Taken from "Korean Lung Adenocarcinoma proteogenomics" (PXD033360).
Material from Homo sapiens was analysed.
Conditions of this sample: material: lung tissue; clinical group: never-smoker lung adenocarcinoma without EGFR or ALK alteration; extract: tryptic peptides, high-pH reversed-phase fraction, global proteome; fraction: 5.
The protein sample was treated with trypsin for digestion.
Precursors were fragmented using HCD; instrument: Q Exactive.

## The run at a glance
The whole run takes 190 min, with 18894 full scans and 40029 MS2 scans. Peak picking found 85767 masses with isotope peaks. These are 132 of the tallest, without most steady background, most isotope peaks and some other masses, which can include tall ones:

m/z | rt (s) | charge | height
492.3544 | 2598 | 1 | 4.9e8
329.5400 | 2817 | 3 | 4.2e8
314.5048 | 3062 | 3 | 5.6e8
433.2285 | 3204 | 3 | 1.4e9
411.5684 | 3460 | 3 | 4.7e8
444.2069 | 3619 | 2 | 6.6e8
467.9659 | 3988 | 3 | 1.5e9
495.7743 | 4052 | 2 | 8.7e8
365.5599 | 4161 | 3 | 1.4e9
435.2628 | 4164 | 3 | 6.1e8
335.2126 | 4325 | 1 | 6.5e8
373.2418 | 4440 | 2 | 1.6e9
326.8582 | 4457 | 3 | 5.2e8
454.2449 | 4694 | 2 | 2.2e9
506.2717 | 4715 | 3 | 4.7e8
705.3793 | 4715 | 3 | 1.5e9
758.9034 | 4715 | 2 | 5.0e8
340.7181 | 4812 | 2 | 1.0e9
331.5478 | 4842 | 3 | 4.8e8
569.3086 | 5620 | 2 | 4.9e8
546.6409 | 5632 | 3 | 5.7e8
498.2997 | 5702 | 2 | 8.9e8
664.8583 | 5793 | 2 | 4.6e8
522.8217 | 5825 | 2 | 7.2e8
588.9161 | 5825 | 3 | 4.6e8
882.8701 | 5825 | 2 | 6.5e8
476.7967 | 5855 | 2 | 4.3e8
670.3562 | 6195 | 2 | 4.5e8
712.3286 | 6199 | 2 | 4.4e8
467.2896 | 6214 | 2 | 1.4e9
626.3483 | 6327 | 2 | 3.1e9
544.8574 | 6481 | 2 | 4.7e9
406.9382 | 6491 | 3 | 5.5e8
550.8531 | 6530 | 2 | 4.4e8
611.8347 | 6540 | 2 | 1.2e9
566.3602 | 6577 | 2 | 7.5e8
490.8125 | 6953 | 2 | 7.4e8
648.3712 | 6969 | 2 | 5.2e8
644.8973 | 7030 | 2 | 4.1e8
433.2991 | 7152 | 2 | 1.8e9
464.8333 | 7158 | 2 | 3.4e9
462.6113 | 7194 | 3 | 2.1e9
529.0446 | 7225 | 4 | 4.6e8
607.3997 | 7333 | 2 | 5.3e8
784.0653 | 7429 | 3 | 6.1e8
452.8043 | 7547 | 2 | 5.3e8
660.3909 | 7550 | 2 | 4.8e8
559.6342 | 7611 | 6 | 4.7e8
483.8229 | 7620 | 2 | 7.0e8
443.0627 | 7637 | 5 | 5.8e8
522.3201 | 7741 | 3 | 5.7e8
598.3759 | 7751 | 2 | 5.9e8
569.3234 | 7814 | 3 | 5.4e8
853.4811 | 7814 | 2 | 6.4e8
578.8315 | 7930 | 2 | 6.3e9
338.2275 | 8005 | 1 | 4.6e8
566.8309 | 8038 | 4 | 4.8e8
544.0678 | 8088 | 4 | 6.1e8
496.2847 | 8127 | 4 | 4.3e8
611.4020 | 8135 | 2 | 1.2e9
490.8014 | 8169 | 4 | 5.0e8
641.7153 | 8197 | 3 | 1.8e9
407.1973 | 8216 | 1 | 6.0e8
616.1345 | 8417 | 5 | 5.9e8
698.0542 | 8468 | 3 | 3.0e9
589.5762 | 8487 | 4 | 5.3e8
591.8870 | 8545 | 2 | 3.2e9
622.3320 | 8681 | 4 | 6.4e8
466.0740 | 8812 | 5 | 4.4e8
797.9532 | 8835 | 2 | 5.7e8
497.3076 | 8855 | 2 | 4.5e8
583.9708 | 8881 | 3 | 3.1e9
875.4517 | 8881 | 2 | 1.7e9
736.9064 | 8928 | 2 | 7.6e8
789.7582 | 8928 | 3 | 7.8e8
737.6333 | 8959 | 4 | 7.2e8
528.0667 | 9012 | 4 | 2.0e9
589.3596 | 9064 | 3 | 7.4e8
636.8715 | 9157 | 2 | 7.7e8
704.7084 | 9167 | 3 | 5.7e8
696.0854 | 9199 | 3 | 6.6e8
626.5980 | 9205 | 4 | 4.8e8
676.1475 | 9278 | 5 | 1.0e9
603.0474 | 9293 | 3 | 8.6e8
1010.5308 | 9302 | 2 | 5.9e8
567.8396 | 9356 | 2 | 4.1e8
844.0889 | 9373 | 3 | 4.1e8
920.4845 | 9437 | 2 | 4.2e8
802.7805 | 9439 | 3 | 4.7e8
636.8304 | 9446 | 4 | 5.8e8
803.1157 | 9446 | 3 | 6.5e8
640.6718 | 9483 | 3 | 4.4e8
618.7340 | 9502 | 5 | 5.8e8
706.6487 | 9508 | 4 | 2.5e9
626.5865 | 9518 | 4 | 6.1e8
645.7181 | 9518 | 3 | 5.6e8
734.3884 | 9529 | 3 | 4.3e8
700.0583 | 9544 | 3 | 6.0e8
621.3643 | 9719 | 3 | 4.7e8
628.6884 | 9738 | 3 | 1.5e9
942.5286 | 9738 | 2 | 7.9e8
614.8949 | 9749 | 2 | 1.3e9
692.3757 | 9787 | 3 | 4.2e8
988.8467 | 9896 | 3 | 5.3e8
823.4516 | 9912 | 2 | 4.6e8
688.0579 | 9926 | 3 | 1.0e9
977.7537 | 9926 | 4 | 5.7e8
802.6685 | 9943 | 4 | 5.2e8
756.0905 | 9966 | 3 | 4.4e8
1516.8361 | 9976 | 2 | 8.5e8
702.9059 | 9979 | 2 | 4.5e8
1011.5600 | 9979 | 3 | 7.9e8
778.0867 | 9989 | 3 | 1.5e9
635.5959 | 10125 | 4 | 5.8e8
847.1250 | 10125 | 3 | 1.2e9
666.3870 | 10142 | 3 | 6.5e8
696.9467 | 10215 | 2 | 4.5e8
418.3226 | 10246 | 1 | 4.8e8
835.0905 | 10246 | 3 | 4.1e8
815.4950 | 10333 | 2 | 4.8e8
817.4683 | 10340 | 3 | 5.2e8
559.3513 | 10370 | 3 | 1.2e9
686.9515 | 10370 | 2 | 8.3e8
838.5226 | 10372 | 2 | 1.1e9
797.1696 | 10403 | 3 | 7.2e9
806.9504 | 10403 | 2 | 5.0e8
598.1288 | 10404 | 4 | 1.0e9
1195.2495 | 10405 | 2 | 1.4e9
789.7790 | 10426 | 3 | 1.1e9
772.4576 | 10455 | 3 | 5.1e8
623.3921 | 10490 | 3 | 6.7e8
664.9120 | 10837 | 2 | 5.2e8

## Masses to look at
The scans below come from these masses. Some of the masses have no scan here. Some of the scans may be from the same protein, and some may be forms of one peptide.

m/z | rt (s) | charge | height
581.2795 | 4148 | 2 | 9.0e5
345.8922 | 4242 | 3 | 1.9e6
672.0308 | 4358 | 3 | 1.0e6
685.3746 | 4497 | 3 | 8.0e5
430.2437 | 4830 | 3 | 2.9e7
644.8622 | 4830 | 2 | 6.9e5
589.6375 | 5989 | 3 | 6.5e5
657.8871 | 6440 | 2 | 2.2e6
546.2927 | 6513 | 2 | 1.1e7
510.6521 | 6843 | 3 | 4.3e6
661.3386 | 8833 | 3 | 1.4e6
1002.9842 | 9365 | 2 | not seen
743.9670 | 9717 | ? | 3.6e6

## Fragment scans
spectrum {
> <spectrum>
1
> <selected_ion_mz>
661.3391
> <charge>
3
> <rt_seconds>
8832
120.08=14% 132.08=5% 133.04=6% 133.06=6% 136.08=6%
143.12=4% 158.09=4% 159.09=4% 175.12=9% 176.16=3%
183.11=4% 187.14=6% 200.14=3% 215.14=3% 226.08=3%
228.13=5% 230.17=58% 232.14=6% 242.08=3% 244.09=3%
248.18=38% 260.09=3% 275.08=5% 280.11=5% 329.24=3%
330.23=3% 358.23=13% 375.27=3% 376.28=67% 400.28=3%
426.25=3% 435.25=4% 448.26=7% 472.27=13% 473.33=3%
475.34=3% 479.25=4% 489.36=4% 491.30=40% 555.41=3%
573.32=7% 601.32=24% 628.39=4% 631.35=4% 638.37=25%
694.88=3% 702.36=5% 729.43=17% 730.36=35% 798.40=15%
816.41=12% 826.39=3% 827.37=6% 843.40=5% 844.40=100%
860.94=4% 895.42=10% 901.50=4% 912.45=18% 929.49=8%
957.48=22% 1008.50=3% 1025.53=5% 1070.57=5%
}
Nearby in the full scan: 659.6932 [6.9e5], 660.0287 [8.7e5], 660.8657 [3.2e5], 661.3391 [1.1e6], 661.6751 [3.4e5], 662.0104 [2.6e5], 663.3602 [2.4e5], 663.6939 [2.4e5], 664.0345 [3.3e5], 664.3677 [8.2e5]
Ranked matches: {"(tmt)-QNEENILNC(cam)FDK(tmt)": "firm, 99%"}
Protein: Pre-mRNA-processing factor 39 (PRPF39, Q86UA1)
Fragment annotation:
imm. F 120.08
imm. C(cam) 133.04
internal NI-CO 200.14
internal NE-H2O 226.08
internal NI 228.13
cleaved tag 230.17
internal NE 244.09
internal NC(cam) 275.08
a1 330.23
b1 358.23
y1 376.28
b2 472.27
y2 491.30
a3 573.32
b3 601.32
y3 638.37
a4 702.36
b4 730.36
y4 798.40
a5 816.41
b5-H2O 826.39
b5-NH3 827.37
b5 844.40
y5-NH3 895.42
y5 912.45
a6 929.49
b6 957.48
y6-NH3 1008.50
y6 1025.53
b7 1070.57

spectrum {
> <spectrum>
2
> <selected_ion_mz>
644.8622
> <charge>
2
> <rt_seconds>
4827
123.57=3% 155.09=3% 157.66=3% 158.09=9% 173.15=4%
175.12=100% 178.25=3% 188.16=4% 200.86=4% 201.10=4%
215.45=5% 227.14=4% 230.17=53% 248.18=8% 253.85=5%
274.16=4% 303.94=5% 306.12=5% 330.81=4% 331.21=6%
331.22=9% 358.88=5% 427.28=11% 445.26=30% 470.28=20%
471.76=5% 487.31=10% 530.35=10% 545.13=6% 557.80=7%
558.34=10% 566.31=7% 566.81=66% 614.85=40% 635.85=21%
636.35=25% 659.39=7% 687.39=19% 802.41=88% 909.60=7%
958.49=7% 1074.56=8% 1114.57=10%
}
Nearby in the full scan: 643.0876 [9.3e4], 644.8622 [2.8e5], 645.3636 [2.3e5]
Ranked matches: {"(tmt)-TNLEDVGRR": "firm, 99%"}
Protein: Elongation factor Ts, mitochondrial (TSFM, P43897)
Fragment annotation:
y1-NH3 158.09
y1 175.12
cleaved tag 230.17
b1 331.22
b2 445.26
y4-NH3 470.28
y4 487.31
a3 530.35
b8(2+) 557.80
b3 558.34
p-H2O(2+) 635.85
p-NH3(2+) 636.35
a4 659.39
b4 687.39
b5 802.41
b7 958.49

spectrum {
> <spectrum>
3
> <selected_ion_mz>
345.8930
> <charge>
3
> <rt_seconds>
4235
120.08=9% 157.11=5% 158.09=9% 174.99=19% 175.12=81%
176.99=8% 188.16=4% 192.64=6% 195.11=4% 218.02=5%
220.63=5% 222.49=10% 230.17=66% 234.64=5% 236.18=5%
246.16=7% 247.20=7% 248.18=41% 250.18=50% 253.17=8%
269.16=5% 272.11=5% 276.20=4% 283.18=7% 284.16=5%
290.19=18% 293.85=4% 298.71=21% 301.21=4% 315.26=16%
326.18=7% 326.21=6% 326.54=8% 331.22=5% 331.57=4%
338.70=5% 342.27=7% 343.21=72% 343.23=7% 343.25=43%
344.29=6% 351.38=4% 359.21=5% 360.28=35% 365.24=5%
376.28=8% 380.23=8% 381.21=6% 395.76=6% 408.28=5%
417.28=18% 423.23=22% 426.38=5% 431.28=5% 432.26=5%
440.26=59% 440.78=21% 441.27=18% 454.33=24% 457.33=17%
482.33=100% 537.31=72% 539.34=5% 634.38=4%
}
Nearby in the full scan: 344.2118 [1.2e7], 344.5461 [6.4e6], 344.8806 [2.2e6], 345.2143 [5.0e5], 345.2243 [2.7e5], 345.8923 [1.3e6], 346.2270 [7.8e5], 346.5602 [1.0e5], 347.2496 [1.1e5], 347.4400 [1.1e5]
Ranked matches: {"(tmt)-LRPPPAR": "firm, 99%"}
Protein: Insulin-like growth factor-binding protein 2 (IGFBP2, P18065)
Fragment annotation:
y1-H2O 157.11
y1-NH3 158.09
y1 175.12
internal PP 195.11
y4(2+) 220.63
cleaved tag 230.17
y2 246.16
b2(2+) 250.18
y5(2+) 269.16
b3-NH3(2+) 290.19
b3(2+) 298.71
a1 315.26
y3-NH3 326.18
y6-NH3(2+) 338.70
y3 343.21
b1 343.25
b5(2+) 395.76
y4-NH3 423.23
b6(2+) 431.28
y4 440.26
b2-NH3 482.33
y5 537.31

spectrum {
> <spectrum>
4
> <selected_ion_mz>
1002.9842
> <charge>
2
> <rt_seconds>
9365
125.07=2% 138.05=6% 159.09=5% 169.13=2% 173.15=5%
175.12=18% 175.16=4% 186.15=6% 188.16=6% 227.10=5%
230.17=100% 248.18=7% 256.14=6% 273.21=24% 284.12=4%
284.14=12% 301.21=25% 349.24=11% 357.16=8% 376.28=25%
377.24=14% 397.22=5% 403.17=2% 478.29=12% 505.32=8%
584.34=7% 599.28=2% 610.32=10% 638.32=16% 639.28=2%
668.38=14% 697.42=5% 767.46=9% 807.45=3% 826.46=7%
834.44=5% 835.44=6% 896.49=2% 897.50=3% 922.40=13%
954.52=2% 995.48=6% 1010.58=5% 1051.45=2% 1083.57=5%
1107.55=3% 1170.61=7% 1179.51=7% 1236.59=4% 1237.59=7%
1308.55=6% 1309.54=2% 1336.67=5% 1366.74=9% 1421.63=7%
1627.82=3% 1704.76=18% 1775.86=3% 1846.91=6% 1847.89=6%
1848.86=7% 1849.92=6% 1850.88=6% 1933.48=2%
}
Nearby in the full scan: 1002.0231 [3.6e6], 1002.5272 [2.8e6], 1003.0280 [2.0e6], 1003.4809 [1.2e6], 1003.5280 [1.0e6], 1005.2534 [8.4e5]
Ranked matches: {"(tmt)-APWIEQEGPEYWDR": "firm, 99%"}
Protein: HLA class I histocompatibility antigen, B alpha chain (HLA-B, P01889)
Fragment annotation:
imm. W 159.09
y1 175.12
cleaved tag 230.17
a1 273.21
internal EGP 284.12
b1 301.21
internal PWI 397.22
b3 584.34
y4 639.28
b4 697.42
b5 826.46
y7 922.40
b6 954.52
y8 1051.45
b7 1083.57
y9 1179.51
y10 1308.55
y11 1421.63
y13 1704.76

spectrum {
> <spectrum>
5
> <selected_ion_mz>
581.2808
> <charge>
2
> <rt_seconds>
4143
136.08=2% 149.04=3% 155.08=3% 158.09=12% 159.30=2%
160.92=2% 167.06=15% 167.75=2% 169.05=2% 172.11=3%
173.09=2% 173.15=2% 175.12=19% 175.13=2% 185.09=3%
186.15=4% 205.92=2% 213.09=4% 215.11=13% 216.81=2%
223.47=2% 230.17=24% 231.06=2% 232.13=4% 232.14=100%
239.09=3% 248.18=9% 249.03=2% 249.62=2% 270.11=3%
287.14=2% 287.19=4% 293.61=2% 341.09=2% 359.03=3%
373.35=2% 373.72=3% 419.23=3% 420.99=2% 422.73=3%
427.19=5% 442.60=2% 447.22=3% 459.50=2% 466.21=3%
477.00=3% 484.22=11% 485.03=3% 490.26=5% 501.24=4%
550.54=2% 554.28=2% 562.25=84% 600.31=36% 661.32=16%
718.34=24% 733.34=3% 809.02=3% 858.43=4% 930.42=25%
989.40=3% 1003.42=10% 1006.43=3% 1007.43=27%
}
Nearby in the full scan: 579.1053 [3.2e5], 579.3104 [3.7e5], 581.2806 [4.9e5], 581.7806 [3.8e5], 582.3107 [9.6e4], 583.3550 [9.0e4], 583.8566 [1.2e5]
Ranked matches: {"(tmt)-GC(cam)DVGPDGR": "firm, 99%"}
Protein: HLA class I histocompatibility antigen, B alpha chain (HLA-B, P01889)
Fragment annotation:
internal GP 155.08
y1-NH3 158.09
y1 175.12
internal PD-CO 185.09
internal PD 213.09
y2-NH3 215.11
cleaved tag 230.17
y2 232.14
internal GPD 270.11
b1 287.19
a2 419.23
y4-NH3 427.19
b2 447.22
y5-NH3 484.22
y5 501.24
b3 562.25
y6 600.31
b4 661.32
b5 718.34
b7 930.42

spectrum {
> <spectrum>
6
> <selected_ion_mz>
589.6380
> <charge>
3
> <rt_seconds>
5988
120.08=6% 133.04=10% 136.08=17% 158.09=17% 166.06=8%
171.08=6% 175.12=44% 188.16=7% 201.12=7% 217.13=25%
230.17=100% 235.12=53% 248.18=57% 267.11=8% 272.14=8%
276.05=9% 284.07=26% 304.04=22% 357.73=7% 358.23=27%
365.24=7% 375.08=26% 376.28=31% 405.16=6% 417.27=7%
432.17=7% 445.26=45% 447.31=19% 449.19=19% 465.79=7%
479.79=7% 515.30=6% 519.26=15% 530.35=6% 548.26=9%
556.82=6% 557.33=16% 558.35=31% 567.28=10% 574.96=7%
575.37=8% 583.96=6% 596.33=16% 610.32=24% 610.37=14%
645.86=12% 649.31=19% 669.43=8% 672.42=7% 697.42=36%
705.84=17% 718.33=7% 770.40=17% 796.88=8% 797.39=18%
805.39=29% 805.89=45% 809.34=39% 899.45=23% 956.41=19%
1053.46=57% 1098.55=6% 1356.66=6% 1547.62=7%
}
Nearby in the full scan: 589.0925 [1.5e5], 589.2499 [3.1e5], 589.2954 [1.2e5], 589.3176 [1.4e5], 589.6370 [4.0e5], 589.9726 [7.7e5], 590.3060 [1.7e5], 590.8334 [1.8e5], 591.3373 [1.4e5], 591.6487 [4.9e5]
Ranked matches: {"(tmt)-QSLRPFC(cam)TVC(cam)NR": "firm, 99%"}
Protein: Cip1-interacting zinc finger protein (CIZ1, Q9ULV3)
Fragment annotation:
imm. F 120.08
imm. C(cam) 133.04
y1-NH3 158.09
y1 175.12
cleaved tag 230.17
y2-NH3 272.14
b4(2+) 357.73
b1 358.23
internal PFC(cam) 405.16
a2 417.27
y3-NH3 432.17
b2 445.26
y3 449.19
b6(2+) 479.79
a3 530.35
y4 548.26
b3 558.35
p-NH3(3+) 583.96
b8(2+) 610.32
y5 649.31
b4-NH3 697.42
y6 809.34
y7 956.41
y8 1053.46

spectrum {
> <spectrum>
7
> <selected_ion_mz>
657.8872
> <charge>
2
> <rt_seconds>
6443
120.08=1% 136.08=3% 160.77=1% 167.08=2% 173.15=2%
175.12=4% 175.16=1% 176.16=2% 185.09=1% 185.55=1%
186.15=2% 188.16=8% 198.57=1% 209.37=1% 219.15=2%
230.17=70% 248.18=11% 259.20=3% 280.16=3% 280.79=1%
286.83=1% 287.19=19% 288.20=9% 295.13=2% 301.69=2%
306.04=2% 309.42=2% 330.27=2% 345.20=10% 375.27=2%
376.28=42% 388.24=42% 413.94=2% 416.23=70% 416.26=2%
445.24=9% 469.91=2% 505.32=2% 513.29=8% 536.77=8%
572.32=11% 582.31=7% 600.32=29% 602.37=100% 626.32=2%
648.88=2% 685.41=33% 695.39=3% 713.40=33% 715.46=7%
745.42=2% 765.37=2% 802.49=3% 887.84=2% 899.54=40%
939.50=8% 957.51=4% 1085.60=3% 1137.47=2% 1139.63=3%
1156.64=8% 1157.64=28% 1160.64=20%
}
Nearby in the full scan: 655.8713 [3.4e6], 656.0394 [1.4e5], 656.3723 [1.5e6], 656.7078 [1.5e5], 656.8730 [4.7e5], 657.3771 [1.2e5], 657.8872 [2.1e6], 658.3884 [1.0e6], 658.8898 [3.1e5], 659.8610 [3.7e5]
Ranked matches: {"(tmt)-GEPSLPEK(tmt)": "firm, 99%"}
Protein: Tyrosine-protein phosphatase non-receptor type 1 (PTPN1, P18031)
Fragment annotation:
internal PS-H2O 167.08
internal PS 185.09
cleaved tag 230.17
a1 259.20
b1 287.19
y1 376.28
a2 388.24
b2 416.23
y2 505.32
b3 513.29
a4 572.32
b4-H2O 582.31
b4 600.32
y3 602.37
p-H2O(2+) 648.88
a5 685.41
b5-H2O 695.39
b5 713.40
y4 715.46
y5 802.49
y6 899.54
b7 939.50

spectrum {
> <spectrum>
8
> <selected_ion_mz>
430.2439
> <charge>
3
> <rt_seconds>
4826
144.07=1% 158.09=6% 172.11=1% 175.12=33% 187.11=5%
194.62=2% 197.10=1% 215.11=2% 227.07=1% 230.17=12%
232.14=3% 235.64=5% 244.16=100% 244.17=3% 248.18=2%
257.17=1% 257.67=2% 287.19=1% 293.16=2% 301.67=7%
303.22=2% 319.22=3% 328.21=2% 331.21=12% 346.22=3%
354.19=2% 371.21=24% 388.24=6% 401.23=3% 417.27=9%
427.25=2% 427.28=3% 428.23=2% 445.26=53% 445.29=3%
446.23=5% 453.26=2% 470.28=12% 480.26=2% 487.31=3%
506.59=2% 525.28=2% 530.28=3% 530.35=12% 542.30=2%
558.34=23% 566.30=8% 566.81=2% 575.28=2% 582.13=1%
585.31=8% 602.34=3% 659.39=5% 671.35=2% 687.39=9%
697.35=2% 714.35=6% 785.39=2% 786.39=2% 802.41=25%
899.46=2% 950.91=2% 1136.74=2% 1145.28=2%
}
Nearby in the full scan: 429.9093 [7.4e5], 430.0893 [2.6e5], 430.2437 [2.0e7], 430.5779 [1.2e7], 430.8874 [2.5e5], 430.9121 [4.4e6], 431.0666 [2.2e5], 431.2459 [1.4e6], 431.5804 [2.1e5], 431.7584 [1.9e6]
The same neutral mass as scan 2, at another charge and at about the same time. The peaks in common include scan 2's b2, b3, b4, b5, y1 and y4.
Ranked matches: {"(tmt)-TNLEDVGRR": "firm, 99%"}
Protein: Elongation factor Ts, mitochondrial (TSFM, P43897)
Fragment annotation:
y1-NH3 158.09
y1 175.12
y3(2+) 194.62
cleaved tag 230.17
y4-NH3(2+) 235.64
y4(2+) 244.16
y5-NH3(2+) 293.16
y5(2+) 301.67
a1 303.22
y3-NH3 371.21
y3 388.24
a2 417.27
b2-H2O 427.25
b2-NH3 428.23
b2 445.26
y4-NH3 470.28
y4 487.31
a3 530.35
b3 558.34
y5-NH3 585.31
y5 602.34
a4 659.39
b4 687.39
y6-NH3 714.35
b5-NH3 785.39
b5 802.41

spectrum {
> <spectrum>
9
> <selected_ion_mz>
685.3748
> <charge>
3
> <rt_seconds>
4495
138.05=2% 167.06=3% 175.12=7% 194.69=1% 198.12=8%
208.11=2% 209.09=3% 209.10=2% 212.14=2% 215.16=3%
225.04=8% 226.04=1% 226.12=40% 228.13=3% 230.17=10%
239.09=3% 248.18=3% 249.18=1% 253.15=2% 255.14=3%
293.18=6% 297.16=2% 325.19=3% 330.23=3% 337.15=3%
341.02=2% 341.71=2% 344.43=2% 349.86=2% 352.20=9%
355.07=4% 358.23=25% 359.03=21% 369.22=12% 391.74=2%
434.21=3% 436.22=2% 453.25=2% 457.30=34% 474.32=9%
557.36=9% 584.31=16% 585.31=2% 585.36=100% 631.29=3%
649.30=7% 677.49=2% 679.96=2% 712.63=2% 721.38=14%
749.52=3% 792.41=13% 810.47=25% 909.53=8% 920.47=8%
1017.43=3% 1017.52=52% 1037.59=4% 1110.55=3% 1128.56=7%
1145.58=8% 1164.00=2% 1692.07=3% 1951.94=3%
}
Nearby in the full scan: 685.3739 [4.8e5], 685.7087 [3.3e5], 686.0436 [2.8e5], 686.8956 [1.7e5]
Ranked matches: {"(tmt)-QVQPQVQPQAHSQPPR": "firm, 99%"}
Protein: Cip1-interacting zinc finger protein (CIZ1, Q9ULV3)
Fragment annotation:
y1 175.12
internal QP-CO 198.12
internal AH 209.10
internal QP 226.12
internal VQ 228.13
cleaved tag 230.17
y2-NH3 255.14
internal PQA 297.16
internal VQP 325.19
a1 330.23
y3-NH3 352.20
b1 358.23
y3 369.22
internal PQAH 434.21
internal VQPQ 453.25
b2 457.30
a3 557.36
y5 584.31
b3 585.36
internal PQAHSQ 649.30
y6 721.38
y7 792.41
b5 810.47
b6 909.53
y8 920.47
y9 1017.52
b7 1037.59
y10-NH3 1128.56
y10 1145.58

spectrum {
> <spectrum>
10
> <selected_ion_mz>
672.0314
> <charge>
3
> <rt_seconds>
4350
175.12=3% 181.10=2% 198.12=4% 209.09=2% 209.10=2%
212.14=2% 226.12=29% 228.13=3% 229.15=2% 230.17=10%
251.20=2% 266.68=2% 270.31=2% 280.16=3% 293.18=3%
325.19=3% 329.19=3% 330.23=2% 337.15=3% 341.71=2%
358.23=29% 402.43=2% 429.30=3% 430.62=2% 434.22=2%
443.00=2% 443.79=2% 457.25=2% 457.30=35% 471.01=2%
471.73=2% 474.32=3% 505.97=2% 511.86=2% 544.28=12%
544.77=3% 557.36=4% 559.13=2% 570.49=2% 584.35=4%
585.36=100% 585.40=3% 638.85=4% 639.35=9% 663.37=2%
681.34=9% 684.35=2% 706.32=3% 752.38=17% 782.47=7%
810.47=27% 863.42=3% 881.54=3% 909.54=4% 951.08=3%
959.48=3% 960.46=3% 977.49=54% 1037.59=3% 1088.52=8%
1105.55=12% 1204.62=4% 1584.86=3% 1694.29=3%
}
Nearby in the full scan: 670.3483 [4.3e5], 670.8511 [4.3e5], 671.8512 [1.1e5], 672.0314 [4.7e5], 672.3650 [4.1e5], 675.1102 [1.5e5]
Ranked matches: {"(tmt)-QVQPQVQPQAHSQGPR": "firm, 99%"}
Protein: Cip1-interacting zinc finger protein (CIZ1, Q9ULV3)
Fragment annotation:
y1 175.12
internal QP-CO 198.12
internal AH 209.10
internal QP 226.12
internal VQ 228.13
cleaved tag 230.17
internal VQP 325.19
y3 329.19
a1 330.23
b1 358.23
a2 429.30
internal PQAH 434.22
y4 457.25
b2 457.30
y5 544.28
y10-NH3(2+) 544.77
a3 557.36
b3 585.36
y6 681.34
y7 752.38
a5 782.47
b5 810.47
y8-NH3 863.42
a6 881.54
b6 909.54
y9-H2O 959.48
y9-NH3 960.46
y9 977.49
b7 1037.59
y10-NH3 1088.52
y10 1105.55
y11 1204.62

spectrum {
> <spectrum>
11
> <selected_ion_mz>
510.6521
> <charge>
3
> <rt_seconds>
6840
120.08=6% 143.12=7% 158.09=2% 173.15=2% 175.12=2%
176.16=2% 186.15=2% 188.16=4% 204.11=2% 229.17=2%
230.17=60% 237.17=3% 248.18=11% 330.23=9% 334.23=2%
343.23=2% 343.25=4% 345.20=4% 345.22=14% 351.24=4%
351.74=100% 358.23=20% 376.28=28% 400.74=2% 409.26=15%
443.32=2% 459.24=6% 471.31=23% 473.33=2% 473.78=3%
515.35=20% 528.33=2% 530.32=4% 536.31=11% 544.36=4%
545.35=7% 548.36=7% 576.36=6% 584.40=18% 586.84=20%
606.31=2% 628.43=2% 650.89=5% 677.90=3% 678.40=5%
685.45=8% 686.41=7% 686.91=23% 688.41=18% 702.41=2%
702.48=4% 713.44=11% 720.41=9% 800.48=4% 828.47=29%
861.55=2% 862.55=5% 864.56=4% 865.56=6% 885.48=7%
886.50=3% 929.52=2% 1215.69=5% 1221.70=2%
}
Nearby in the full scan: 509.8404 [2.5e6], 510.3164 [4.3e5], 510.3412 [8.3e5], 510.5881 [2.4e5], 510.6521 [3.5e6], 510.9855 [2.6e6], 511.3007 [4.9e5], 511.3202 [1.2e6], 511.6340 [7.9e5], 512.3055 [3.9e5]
Ranked matches: {"(tmt)-QLLEDGIRK(tmt)": "firm, 99%"}
Protein: WASH complex subunit 5 (WASHC5, Q12768)
Fragment annotation:
cleaved tag 230.17
a1 330.23
y4-NH3(2+) 343.23
y4(2+) 351.74
b1 358.23
y1 376.28
y5-NH3(2+) 400.74
y5(2+) 409.26
a2 443.32
b2 471.31
y6(2+) 473.78
y2-NH3 515.35
y7(2+) 530.32
b3 584.40
y3-NH3 628.43
y4-NH3 685.45
y4 702.48
b4 713.44
y5-NH3 800.48
b5 828.47
b6 885.48
y6-NH3 929.52

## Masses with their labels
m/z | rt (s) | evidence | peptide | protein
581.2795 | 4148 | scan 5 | (tmt)-GC(cam)DVGPDGR | HLA-B
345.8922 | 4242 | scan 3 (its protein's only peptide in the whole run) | (tmt)-LRPPPAR | IGFBP2 (rests on one peptide)
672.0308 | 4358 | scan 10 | (tmt)-QVQPQVQPQAHSQGPR | CIZ1
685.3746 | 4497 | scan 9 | (tmt)-QVQPQVQPQAHSQPPR | CIZ1
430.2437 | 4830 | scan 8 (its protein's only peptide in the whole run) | (tmt)-TNLEDVGRR | TSFM (rests on one peptide)
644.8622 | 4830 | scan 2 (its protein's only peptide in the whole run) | (tmt)-TNLEDVGRR | TSFM (rests on one peptide)
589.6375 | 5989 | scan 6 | (tmt)-QSLRPFC(cam)TVC(cam)NR | CIZ1
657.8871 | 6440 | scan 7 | (tmt)-GEPSLPEK(tmt) | PTPN1
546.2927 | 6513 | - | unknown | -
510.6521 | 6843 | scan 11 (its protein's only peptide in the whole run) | (tmt)-QLLEDGIRK(tmt) | WASHC5 (rests on one peptide)
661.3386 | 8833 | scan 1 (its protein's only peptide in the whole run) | (tmt)-QNEENILNC(cam)FDK(tmt) | PRPF39 (rests on one peptide)
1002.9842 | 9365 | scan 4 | (tmt)-APWIEQEGPEYWDR | HLA-B
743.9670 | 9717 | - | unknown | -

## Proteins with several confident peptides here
- Scans 4 and 5: 2 peptides of HLA class I histocompatibility antigen, B alpha chain (HLA-B, P01889). These scans cover residues 73-86 and 124-132 of its 362 residues.
- Scans 6, 9 and 10: 3 peptides of Cip1-interacting zinc finger protein (CIZ1, Q9ULV3). These scans cover residues 374-389, 402-417 and 681-692 of its 898 residues.